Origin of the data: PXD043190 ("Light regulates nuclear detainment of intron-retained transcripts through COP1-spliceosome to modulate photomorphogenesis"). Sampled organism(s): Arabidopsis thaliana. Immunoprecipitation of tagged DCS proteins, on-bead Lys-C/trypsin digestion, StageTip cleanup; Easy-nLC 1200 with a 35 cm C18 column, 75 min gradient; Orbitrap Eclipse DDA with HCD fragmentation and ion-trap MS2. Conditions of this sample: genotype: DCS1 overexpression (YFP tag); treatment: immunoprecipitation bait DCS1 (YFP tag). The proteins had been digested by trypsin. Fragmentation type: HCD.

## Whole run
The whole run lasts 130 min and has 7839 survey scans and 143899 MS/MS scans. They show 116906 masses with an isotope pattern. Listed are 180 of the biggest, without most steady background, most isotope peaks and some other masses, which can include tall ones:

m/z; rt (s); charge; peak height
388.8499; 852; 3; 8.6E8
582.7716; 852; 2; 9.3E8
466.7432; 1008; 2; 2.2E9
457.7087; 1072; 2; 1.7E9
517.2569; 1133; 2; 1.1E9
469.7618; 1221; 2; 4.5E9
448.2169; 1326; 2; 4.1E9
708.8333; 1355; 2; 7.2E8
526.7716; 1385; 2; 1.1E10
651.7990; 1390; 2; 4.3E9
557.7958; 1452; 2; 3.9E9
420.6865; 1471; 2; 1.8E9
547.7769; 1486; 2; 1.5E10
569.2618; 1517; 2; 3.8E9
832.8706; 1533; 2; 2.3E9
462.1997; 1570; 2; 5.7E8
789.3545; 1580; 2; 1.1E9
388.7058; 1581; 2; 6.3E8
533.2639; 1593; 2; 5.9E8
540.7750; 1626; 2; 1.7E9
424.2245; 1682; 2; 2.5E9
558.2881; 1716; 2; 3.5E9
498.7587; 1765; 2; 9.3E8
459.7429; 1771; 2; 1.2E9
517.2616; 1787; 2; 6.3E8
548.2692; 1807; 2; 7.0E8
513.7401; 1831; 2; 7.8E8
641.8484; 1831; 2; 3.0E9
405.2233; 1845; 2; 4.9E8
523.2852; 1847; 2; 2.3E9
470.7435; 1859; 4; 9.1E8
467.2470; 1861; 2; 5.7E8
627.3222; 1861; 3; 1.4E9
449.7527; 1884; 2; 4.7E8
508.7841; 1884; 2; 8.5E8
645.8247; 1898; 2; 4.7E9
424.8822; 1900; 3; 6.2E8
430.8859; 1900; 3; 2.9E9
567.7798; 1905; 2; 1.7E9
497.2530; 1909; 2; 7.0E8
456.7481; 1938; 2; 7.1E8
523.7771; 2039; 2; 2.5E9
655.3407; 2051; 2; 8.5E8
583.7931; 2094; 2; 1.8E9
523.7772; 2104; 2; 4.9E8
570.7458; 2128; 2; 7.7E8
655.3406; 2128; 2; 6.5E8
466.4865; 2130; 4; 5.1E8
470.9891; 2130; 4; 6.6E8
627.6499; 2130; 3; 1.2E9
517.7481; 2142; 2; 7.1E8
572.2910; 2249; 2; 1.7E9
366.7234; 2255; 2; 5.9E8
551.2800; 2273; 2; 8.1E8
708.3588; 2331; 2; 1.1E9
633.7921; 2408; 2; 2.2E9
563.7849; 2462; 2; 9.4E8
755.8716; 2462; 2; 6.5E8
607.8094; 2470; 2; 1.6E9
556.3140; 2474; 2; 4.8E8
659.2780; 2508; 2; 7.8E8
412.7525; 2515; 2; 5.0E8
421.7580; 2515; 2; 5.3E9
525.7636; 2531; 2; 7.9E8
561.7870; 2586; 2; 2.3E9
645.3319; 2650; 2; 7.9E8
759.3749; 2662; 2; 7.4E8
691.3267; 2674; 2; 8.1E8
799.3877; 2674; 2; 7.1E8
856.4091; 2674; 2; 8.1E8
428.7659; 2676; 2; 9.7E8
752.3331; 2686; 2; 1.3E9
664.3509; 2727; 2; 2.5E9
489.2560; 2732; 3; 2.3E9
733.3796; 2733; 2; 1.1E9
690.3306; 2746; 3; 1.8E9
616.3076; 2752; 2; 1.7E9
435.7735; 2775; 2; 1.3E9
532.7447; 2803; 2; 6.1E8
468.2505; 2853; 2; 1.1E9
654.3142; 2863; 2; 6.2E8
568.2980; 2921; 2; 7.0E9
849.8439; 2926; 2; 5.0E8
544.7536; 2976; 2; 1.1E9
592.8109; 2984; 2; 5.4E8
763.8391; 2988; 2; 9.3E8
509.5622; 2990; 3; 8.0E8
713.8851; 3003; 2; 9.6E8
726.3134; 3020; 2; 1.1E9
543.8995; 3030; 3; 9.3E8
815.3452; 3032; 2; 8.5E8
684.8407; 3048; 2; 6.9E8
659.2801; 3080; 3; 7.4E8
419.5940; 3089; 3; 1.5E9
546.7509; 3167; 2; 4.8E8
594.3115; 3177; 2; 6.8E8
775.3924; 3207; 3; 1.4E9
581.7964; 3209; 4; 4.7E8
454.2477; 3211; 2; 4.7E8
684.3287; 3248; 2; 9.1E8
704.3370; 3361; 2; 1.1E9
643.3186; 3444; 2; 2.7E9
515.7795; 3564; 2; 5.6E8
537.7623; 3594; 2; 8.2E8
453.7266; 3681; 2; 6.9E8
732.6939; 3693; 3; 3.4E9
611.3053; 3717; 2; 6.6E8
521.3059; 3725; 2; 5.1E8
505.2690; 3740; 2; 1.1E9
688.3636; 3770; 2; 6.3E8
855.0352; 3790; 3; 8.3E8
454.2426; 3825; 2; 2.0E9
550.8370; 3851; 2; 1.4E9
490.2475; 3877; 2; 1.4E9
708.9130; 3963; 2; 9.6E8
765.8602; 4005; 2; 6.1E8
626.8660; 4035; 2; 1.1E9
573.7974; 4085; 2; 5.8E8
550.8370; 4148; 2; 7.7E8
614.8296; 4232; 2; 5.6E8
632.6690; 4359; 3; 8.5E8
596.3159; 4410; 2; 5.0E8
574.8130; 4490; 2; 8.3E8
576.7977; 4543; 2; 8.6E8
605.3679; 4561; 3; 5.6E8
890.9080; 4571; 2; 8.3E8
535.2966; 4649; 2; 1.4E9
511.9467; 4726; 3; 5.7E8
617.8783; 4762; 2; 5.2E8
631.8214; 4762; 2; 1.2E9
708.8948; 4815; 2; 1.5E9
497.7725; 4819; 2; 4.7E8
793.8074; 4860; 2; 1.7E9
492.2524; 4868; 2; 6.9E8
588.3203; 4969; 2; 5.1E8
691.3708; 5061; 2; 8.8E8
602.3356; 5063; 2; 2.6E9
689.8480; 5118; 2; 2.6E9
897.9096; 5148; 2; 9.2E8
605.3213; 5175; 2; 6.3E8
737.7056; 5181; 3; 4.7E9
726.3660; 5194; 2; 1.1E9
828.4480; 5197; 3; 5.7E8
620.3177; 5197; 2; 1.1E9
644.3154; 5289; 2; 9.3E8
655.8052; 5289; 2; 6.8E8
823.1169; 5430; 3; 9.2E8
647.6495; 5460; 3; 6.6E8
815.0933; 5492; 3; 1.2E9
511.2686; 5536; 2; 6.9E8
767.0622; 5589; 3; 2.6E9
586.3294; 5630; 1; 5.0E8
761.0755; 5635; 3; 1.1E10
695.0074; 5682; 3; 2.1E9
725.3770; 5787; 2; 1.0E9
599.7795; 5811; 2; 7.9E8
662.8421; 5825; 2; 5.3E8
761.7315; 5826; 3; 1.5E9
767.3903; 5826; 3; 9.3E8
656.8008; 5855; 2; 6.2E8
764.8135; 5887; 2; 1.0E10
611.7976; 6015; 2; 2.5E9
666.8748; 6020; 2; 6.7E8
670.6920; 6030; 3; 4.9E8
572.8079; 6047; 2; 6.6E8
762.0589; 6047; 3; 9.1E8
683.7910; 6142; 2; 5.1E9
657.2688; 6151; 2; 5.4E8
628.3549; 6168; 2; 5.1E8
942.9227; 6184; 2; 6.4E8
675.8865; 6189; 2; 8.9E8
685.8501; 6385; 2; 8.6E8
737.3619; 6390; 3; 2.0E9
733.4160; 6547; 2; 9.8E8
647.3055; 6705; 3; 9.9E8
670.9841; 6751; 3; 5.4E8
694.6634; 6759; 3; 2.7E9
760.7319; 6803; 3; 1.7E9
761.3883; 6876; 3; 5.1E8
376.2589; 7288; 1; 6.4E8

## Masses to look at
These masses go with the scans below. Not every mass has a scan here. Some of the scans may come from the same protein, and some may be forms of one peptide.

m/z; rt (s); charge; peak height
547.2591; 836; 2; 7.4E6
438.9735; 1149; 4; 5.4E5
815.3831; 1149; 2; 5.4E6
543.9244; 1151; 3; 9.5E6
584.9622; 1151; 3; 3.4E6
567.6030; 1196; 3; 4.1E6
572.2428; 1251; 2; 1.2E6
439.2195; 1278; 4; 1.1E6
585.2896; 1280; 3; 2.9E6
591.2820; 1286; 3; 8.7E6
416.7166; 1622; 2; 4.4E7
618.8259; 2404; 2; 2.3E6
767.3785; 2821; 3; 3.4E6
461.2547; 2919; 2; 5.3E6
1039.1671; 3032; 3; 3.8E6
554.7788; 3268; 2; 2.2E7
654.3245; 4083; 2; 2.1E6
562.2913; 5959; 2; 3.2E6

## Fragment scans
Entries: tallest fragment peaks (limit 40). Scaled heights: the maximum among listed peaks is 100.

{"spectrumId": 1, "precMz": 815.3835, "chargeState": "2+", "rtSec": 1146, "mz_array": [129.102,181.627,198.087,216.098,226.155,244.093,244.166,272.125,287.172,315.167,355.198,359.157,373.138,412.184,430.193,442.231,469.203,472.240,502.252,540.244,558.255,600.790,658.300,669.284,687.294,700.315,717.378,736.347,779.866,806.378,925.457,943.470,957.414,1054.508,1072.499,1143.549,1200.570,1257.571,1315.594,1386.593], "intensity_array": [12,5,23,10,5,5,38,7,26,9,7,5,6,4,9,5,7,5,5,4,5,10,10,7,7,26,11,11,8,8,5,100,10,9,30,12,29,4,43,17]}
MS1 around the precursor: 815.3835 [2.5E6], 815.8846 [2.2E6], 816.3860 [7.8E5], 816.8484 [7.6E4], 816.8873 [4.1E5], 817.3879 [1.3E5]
Best match: ASGVDGAEPESKEEPK, probability 99%
Protein: Large ribosomal subunit protein cL37 (PSRP5, Q9LER7)
Ion assignments: {"y1-H2O": 129.10, "b3-H2O": 198.09, "b3": 216.10, "y2-H2O": 226.16, "int(DGA)": 244.09, "y2": 244.17, "int(GVD)": 272.13, "a4": 287.17, "b4": 315.17, "y3-H2O": 355.20, "int(SGVD)": 359.16, "int(DGAE)": 373.14, "b5-H2O": 412.18, "b5": 430.19, "int(PESK)": 442.23, "b6-H2O": 469.20, "y8++": 472.24, "y4": 502.25, "b7-H2O": 540.24, "b7": 558.26, "y11++": 600.79, "y12++": 658.30, "b8-H2O": 669.28, "b8": 687.29, "int(PESKEE)": 700.32, "y6": 717.38, "y14++": 736.35, "y15++": 779.87, "precursor-H2O++": 806.38, "y8-H2O": 925.46, "y8": 943.47, "y9-H2O": 1054.51, "y9": 1072.50, "y10": 1143.55, "y11": 1200.57, "b13": 1257.57, "y12": 1315.59, "b14": 1386.59}

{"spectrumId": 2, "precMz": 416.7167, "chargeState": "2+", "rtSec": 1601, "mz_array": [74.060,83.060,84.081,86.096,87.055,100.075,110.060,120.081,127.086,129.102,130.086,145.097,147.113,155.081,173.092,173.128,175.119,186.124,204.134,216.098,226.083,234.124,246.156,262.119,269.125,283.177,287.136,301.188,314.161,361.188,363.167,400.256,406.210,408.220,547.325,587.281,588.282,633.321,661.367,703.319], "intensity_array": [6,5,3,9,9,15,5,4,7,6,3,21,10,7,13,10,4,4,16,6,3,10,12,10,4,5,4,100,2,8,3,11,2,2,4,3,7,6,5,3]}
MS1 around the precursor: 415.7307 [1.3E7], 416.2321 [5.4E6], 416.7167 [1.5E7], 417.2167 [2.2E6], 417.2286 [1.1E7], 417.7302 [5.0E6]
Best match: NGQVTSAR, probability 30% / none of these, probability 70%
Protein: Serine/threonine-protein phosphatase BSL1 (BSL1, Q8L7U5), if the peptide is right
Ion assignments: {"immonium T": 74.06, "a1": 87.06, "y1": 175.12, "y2": 246.16, "b6": 587.28, "y6": 661.37}

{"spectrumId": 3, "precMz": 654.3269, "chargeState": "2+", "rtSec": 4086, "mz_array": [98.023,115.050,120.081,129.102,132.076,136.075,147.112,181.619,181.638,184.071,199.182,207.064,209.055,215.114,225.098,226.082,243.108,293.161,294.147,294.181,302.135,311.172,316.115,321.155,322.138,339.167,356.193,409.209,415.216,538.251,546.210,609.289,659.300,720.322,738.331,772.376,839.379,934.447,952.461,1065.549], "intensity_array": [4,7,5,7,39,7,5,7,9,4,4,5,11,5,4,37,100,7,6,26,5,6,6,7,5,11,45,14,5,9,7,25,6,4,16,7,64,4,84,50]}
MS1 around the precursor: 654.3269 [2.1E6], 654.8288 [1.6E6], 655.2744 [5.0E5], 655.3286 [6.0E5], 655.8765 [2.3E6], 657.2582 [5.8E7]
Best match: NQIITEAEDFK, probability 99%
Protein: Clathrin light chain 1 (At2g20760, Q9SKU1)
Ion assignments: {"immonium F": 120.08, "y1-H2O": 129.10, "y1": 147.11, "a2": 215.11, "b2-H2O": 225.10, "b2-NH3": 226.08, "b2": 243.11, "y2": 294.18, "int(TEA)": 302.14, "int(AED)": 316.12, "b3-NH3": 339.17, "b3": 356.19, "y3": 409.21, "int(ITEA)": 415.22, "y4": 538.25, "y5": 609.29, "y6-H2O": 720.32, "y6": 738.33, "y7": 839.38, "y8-H2O": 934.45, "y8": 952.46, "y9": 1065.55}

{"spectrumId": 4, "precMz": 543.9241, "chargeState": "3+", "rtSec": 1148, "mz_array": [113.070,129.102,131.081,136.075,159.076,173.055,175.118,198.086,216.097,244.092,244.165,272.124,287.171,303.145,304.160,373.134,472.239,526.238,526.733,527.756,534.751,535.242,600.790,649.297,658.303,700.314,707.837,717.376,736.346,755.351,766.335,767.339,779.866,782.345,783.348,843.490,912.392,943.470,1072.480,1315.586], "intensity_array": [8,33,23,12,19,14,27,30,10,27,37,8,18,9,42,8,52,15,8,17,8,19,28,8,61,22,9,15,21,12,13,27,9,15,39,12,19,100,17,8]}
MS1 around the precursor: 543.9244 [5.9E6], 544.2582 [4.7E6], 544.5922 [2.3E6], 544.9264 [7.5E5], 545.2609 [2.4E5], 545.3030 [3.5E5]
Same neutral mass as scan 1, in a different charge state and at about the same time. Recurring here: scan 1's y6, y8, y8++, y11++, y12, y12++, y14++ and y15++.
Best match: ASGVDGAEPESKEEPK, probability 99%
Protein: Large ribosomal subunit protein cL37 (PSRP5, Q9LER7)
Ion assignments: {"y1-H2O": 129.10, "a2": 131.08, "b2": 159.08, "int(DG)": 173.06, "b3-H2O": 198.09, "b3": 216.10, "int(DGA)": 244.09, "y2": 244.17, "int(GVD)": 272.12, "int(DGAE)": 373.13, "y8++": 472.24, "y9-H2O++": 527.76, "y11++": 600.79, "y12-H2O++": 649.30, "y12++": 658.30, "int(PESKEE)": 700.31, "y13++": 707.84, "y6": 717.38, "y14++": 736.35, "b9-H2O": 766.34, "y15++": 779.87, "y8": 943.47, "y12": 1315.59}

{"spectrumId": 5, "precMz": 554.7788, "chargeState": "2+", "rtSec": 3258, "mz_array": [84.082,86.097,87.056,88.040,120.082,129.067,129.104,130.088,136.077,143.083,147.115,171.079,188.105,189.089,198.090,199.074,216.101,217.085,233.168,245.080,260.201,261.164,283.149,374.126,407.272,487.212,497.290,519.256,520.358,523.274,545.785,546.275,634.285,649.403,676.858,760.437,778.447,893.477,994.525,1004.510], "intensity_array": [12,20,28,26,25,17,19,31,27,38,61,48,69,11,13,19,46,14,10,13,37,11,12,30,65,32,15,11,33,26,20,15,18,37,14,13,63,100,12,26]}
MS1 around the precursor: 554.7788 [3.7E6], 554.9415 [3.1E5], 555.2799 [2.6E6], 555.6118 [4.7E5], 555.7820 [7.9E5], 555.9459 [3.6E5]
Best match: NTDEEIFIK, probability 99%
Protein: RGG repeats nuclear RNA binding protein C (RGGC, Q9LVT8)
Ion assignments: {"immonium K-NH3": 84.08, "immonium L/I": 86.10, "a1": 87.06, "immonium D": 88.04, "immonium F": 120.08, "y1-H2O": 129.10, "y1-NH3": 130.09, "y1": 147.12, "a2": 188.11, "int(TD-CO)": 189.09, "b2-H2O": 198.09, "b2-NH3": 199.07, "b2": 216.10, "int(TD)": 217.09, "int(IF-CO)": 233.17, "int(DE)": 245.08, "y2": 260.20, "int(IF)": 261.16, "int(DEE)": 374.13, "y3": 407.27, "int(DEEI)": 487.21, "int(EEIF)": 519.26, "y4": 520.36, "precursor-H2O++": 545.79, "precursor-NH3++": 546.28, "y5": 649.40, "y6-H2O": 760.44, "y6": 778.45, "y7": 893.48, "y8": 994.53}

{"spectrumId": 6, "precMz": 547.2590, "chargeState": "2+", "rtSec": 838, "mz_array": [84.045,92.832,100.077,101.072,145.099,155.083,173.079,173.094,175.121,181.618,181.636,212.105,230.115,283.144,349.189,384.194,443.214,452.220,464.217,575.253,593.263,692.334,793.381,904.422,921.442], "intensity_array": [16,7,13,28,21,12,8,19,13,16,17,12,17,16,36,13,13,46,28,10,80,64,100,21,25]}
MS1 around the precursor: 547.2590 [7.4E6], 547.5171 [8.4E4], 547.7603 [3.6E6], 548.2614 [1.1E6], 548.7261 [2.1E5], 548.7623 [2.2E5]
Best match: ATQTVEDSSR, probability 99%
Protein: Photosystem II reaction center protein H (psbH, P56780)
Ion assignments: {"immonium E-H2O": 84.05, "immonium Q": 101.07, "a2": 145.10, "b2-H2O": 155.08, "b2": 173.09, "y1": 175.12, "int(TQ-H2O)": 212.11, "int(TQ)": 230.12, "b3-H2O": 283.14, "y3": 349.19, "b4-H2O": 384.19, "y8-H2O++": 452.22, "y4": 464.22, "y5-H2O": 575.25, "y5": 593.26, "y6": 692.33, "y7": 793.38, "y8-NH3": 904.42, "y8": 921.44}

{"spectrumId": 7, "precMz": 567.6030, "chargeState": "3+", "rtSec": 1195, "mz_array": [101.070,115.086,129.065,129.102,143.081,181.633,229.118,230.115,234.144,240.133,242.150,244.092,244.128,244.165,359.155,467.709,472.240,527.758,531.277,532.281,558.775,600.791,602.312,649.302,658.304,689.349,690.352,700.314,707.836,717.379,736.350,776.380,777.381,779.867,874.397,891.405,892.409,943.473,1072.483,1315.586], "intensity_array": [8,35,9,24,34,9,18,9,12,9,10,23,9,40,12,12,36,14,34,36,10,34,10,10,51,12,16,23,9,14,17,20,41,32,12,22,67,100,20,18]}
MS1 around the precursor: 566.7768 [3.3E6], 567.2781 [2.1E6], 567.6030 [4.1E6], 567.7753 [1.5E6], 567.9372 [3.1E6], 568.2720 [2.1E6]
Relative to scan 1, the neutral mass is about 71.03 Da heavier. Shared peaks include that scan's y6, y8, y8++, y11++, y12, y12++, y14++ and y15++.
Best match: AASGVDGAEPESKEEPK, probability 99%
Protein: Large ribosomal subunit protein cL37 (PSRP5, Q9LER7)
Ion assignments: {"int(GA-CO)": 101.07, "a2": 115.09, "int(GA)": 129.07, "y1-H2O": 129.10, "b2": 143.08, "b3": 230.12, "int(DGA)": 244.09, "int(SGV)": 244.13, "y2": 244.17, "int(SGVD)": 359.16, "y8++": 472.24, "y9-H2O++": 527.76, "y11++": 600.79, "y12-H2O++": 649.30, "y12++": 658.30, "int(PESKEE)": 700.31, "y13++": 707.84, "y6": 717.38, "y14++": 736.35, "y15++": 779.87, "y8": 943.47, "y12": 1315.59}

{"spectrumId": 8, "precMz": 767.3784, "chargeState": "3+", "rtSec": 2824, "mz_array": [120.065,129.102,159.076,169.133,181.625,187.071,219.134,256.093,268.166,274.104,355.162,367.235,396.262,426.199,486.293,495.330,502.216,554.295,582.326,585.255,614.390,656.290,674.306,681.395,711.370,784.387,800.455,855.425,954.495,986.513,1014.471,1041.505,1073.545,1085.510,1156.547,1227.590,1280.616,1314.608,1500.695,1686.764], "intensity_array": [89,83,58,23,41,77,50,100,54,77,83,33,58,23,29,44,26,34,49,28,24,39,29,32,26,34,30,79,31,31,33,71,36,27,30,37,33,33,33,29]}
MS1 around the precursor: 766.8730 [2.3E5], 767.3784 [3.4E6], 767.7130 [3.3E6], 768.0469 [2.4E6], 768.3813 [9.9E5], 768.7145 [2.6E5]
Best match: DASVETAKPDAAASGEGEKPVAVT, probability 99%
Protein: Clathrin light chain 1 (At2g20760, Q9SKU1)
Ion assignments: {"y1": 120.07, "a2": 159.08, "b2": 187.07, "y2": 219.13, "b3-H2O": 256.09, "int(PVA)": 268.17, "b3": 274.10, "b4-H2O": 355.16, "int(PVAV)": 367.24, "int(KPVA)": 396.26, "int(PDAAA)": 426.20, "y5": 486.29, "b5": 502.22, "b6-H2O": 585.26, "y6": 614.39, "b7-H2O": 656.29, "b7": 674.31, "b8-H2O": 784.39, "y8": 800.46, "y10": 986.51, "b10": 1014.47, "b22++": 1041.51, "y11": 1073.55, "b11": 1085.51, "b12": 1156.55, "b13": 1227.59, "b14": 1314.61, "b16": 1500.70, "b18": 1686.76}

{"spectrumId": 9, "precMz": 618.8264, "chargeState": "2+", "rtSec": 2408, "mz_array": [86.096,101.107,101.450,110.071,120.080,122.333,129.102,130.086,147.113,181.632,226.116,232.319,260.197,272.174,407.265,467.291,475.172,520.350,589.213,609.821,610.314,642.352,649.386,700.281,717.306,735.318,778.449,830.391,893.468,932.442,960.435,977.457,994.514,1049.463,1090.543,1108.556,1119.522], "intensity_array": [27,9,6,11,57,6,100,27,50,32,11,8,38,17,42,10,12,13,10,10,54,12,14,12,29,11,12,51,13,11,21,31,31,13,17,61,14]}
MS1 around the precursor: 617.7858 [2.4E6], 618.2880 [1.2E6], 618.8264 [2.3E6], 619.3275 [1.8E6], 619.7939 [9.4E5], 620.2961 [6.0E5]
Against scan 5, the neutral mass is about 128.10 Da heavier. Recurring here: scan 5's y1, y2, y3, y4, y7 and y8.
Best match: KNTDEEIFIK, probability 99%
Protein: RGG repeats nuclear RNA binding protein C (RGGC, Q9LVT8)
Ion assignments: {"immonium L/I": 86.10, "a1": 101.11, "immonium F": 120.08, "y1-H2O": 129.10, "y1-NH3": 130.09, "y1": 147.11, "b2-NH3": 226.12, "y2": 260.20, "y3": 407.27, "y4": 520.35, "precursor-H2O++": 609.82, "precursor-NH3++": 610.31, "y5": 649.39, "b6-NH3": 700.28, "b6": 717.31, "b7": 830.39, "y7": 893.47, "b8-NH3": 960.44, "b8": 977.46, "y8": 994.51, "b9": 1090.54, "y9": 1108.56}

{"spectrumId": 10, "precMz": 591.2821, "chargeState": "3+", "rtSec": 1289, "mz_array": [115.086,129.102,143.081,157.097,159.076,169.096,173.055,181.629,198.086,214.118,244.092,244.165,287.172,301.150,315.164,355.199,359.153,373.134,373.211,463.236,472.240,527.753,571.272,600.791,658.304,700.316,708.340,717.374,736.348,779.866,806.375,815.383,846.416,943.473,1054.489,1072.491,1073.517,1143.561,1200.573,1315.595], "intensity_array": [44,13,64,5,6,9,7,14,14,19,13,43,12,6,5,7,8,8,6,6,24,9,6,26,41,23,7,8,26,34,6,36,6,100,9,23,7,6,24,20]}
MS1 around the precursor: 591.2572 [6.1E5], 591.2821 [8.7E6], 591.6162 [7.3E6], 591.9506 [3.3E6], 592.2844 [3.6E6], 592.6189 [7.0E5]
Compared with scan 7, this peptide measures about 71.04 Da heavier. Recurring here: scan 7's y6, y8, y8++, y11++, y12, y12++, y14++ and y15++. Shifted by that mass: scan 7's b3 to 301.15 (b4 here).
Best match: AAASGVDGAEPESKEEPK, probability 99%
Protein: Large ribosomal subunit protein cL37 (PSRP5, Q9LER7)
Ion assignments: {"a2": 115.09, "y1-H2O": 129.10, "b2": 143.08, "int(GV)": 157.10, "int(AS)": 159.08, "int(DG)": 173.06, "b3": 214.12, "int(DGA)": 244.09, "y2": 244.17, "b4": 301.15, "int(ASGV)": 315.16, "y3-H2O": 355.20, "int(SGVD)": 359.15, "int(DGAE)": 373.13, "y3": 373.21, "y8-H2O++": 463.24, "y8++": 472.24, "y9-H2O++": 527.75, "int(PESKE)": 571.27, "y11++": 600.79, "y12++": 658.30, "b9": 700.32, "y6": 717.37, "y14++": 736.35, "y15++": 779.87, "y16-H2O++": 806.38, "y16++": 815.38, "y7": 846.42, "y8": 943.47, "y10": 1143.56, "y11": 1200.57, "y12": 1315.60}

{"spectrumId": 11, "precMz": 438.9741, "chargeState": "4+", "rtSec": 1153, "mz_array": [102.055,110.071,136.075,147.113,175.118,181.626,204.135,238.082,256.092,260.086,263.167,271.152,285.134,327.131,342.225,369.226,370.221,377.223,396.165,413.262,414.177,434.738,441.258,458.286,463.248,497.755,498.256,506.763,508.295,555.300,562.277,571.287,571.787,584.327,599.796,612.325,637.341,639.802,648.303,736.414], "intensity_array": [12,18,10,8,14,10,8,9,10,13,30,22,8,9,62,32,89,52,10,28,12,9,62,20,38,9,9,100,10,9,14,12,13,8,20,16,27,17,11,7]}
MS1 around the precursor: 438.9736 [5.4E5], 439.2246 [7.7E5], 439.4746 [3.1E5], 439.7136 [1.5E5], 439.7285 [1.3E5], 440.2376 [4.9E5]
Best match: RGGVANGESGDVERPPR, probability 99%
Protein: RGG repeats nuclear RNA binding protein C (RGGC, Q9LVT8)
Ion assignments: {"immonium E": 102.06, "y1": 175.12, "int(SGD)": 260.09, "y4++": 263.17, "b3": 271.15, "a4": 342.23, "y3": 369.23, "b4": 370.22, "y6++": 377.22, "a5": 413.26, "y7++": 434.74, "b5": 441.26, "y8++": 463.25, "y9-H2O++": 497.76, "y9-H2O++ M+1": 498.26, "y9++": 506.76, "b6": 555.30, "y10-H2O++": 562.28, "y10++": 571.29, "y10++ M+1": 571.79, "a7": 584.33, "y11++": 599.80, "b7": 612.33, "y5-NH3": 637.34, "y12-NH3++": 648.30, "y6-NH3": 736.41}

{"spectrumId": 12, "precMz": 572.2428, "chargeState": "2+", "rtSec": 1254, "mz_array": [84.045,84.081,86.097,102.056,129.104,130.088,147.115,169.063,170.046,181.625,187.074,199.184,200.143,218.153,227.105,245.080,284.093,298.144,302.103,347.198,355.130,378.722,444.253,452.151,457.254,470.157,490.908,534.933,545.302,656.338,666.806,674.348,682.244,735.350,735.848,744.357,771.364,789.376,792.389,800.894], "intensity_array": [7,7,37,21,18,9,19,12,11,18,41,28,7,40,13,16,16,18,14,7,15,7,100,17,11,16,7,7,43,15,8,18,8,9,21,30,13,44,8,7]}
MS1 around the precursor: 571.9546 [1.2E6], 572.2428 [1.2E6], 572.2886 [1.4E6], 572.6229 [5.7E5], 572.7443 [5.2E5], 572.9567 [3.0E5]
Best match: [Gln->pyro-Glu]-QGGEDETPEAK, probability 99%
Protein: RGG repeats nuclear RNA binding protein C (RGGC, Q9LVT8)
Ion assignments: {"a1": 84.05, "immonium K-NH3": 84.08, "immonium E": 102.06, "y1-H2O": 129.10, "y1-NH3": 130.09, "y1": 147.12, "b2": 169.06, "int(GE)": 187.07, "y2-H2O": 200.14, "y2": 218.15, "int(PE)": 227.11, "int(ED)": 245.08, "int(GED-H2O)": 284.09, "int(PEA)": 298.14, "int(GED)": 302.10, "y3": 347.20, "b4": 355.13, "y4": 444.25, "b5-H2O": 452.15, "b5": 470.16, "y5": 545.30, "y6-H2O": 656.34, "y6": 674.35, "b7-H2O": 682.24, "y7-H2O": 771.36, "y7": 789.38}

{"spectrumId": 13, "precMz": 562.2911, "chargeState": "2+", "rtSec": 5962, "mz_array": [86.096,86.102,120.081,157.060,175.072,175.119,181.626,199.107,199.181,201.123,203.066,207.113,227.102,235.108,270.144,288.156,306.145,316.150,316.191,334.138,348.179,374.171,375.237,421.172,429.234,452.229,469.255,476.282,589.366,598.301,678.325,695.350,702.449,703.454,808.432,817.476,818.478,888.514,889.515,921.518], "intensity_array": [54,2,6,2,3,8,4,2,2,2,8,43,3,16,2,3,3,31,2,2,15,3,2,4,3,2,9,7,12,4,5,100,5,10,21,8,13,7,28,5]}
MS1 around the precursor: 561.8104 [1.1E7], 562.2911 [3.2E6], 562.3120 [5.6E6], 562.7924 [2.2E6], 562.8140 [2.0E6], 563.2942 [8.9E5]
Best match: SDILPEFFR, probability 99%
Protein: hypothetical protein (AN1_LOCUS26742, A0A654GF01)
Ion assignments: {"immonium L/I": 86.10, "immonium F": 120.08, "a2": 175.07, "y1": 175.12, "int(PE-CO)": 199.11, "b2": 203.07, "int(PE)": 227.10, "a3": 288.16, "b3": 316.15, "y5++": 348.18, "int(PEF)": 374.17, "b4": 429.23, "y3-NH3": 452.23, "y3": 469.26, "y4": 598.30, "y5-NH3": 678.33, "y5": 695.35, "y6": 808.43, "y7": 921.52}
Likely interfering peptide: SFADIITSIR [z=2] - b2 235.11, b3 306.15, y3 375.24, b4 421.17, y4 476.28, y5 589.37, y6 702.45, y7 817.48, y8 888.51

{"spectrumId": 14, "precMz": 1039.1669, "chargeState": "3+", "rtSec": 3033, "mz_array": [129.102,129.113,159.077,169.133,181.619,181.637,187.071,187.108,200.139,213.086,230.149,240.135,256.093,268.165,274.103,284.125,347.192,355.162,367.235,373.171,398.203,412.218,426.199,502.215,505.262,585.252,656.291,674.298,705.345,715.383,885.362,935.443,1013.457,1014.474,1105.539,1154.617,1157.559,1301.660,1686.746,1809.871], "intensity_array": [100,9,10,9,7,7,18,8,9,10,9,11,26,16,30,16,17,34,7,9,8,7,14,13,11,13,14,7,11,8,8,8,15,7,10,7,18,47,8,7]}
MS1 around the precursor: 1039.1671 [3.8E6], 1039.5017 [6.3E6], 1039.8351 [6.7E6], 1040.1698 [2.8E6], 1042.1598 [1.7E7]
Relative to scan 8, the neutral mass is about 815.37 Da heavier. The peaks in common include that scan's b2, b3, b5, b7, b10 and b18. Shifted by that mass: scan 8's y5 to 1301.66 (y13 here).
Best match: DASVETAKPDAAASGEGEKPVAVTEAEGTKAE, probability 90%
Protein: Clathrin light chain 1 (At2g20760, Q9SKU1)
Ion assignments: {"a2": 159.08, "b2": 187.07, "int(SV)": 187.11, "int(AK)": 200.14, "int(PD)": 213.09, "int(TK)": 230.15, "b3-H2O": 256.09, "int(PVA)": 268.17, "b3": 274.10, "int(PDA)": 284.13, "y3": 347.19, "b4-H2O": 355.16, "int(PVAV)": 367.24, "b4": 373.17, "int(AKPD)": 412.22, "int(PDAAA)": 426.20, "b5": 502.22, "y5": 505.26, "b6-H2O": 585.25, "b7-H2O": 656.29, "b7": 674.30, "y7": 705.35, "y14++": 715.38, "b10": 1014.47, "y11": 1105.54, "y24++": 1157.56, "y13": 1301.66, "b18": 1686.75}

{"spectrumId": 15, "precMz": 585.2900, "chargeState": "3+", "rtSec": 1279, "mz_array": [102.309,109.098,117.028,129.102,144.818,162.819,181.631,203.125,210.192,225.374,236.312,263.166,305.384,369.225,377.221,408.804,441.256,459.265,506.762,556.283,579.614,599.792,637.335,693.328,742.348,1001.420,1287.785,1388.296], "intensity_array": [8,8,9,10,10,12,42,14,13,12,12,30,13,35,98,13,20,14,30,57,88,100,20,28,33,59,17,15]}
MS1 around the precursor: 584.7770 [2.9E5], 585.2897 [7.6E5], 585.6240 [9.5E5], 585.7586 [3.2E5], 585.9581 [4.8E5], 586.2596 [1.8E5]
Against scan 11, the neutral mass is about 0.98 Da heavier. The peaks in common include scan 11's b5, y3, y4++, y6++, y9++ and y11++. Shifted by that mass: scan 11's b6 to 556.28.
Best match: RGGVAN[Deamidated]GESGDVERPPR, probability 90%
Protein: RGG repeats nuclear RNA binding protein C (RGGC, Q9LVT8)
Ion assignments: {"y4++": 263.17, "y3": 369.23, "y6++": 377.22, "b5": 441.26, "y9++": 506.76, "b6": 556.28, "precursor-NH3+++": 579.61, "y11++": 599.79, "y5-NH3": 637.34, "b14++": 693.33, "b8": 742.35, "b11": 1001.42}

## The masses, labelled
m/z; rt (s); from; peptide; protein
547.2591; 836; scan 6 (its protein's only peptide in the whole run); ATQTVEDSSR; psbH (rests on one peptide)
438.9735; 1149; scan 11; RGGVANGESGDVERPPR; RGGC
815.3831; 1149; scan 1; ASGVDGAEPESKEEPK; PSRP5
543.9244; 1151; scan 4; ASGVDGAEPESKEEPK; PSRP5
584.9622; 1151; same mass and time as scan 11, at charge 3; RGGVANGESGDVERPPR; RGGC
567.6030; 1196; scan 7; AASGVDGAEPESKEEPK; PSRP5
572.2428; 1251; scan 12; [Gln->pyro-Glu]-QGGEDETPEAK; RGGC
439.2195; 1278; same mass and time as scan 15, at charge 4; RGGVAN[Deamidated]GESGDVERPPR; RGGC
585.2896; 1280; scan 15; RGGVAN[Deamidated]GESGDVERPPR; RGGC
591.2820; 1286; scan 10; AAASGVDGAEPESKEEPK; PSRP5
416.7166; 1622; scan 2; NGQVTSAR (only a guess); BSL1, if the peptide is right
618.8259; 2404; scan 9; KNTDEEIFIK; RGGC
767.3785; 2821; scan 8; DASVETAKPDAAASGEGEKPVAVT; At2g20760
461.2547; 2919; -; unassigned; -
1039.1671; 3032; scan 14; DASVETAKPDAAASGEGEKPVAVTEAEGTKAE; At2g20760
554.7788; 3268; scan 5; NTDEEIFIK; RGGC
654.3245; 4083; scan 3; NQIITEAEDFK; At2g20760
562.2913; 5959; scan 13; SDILPEFFR; hypothetical protein (A0A654GF01)

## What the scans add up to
- Scans 1, 4, 7 and 10: 3 peptides of Large ribosomal subunit protein cL37 (PSRP5, Q9LER7). These scans cover residues 65-82 of its 148 residues.
- Scans 3, 8 and 14: 3 peptides of Clathrin light chain 1 (At2g20760, Q9SKU1). These scans cover residues 134-144 and 307-338 of its 338 residues.
- Scans 5, 9, 11, 12 and 15: 4 peptides of RGG repeats nuclear RNA binding protein C (RGGC, Q9LVT8). These scans cover residues 133-149, 200-210 and 272-281 of its 357 residues.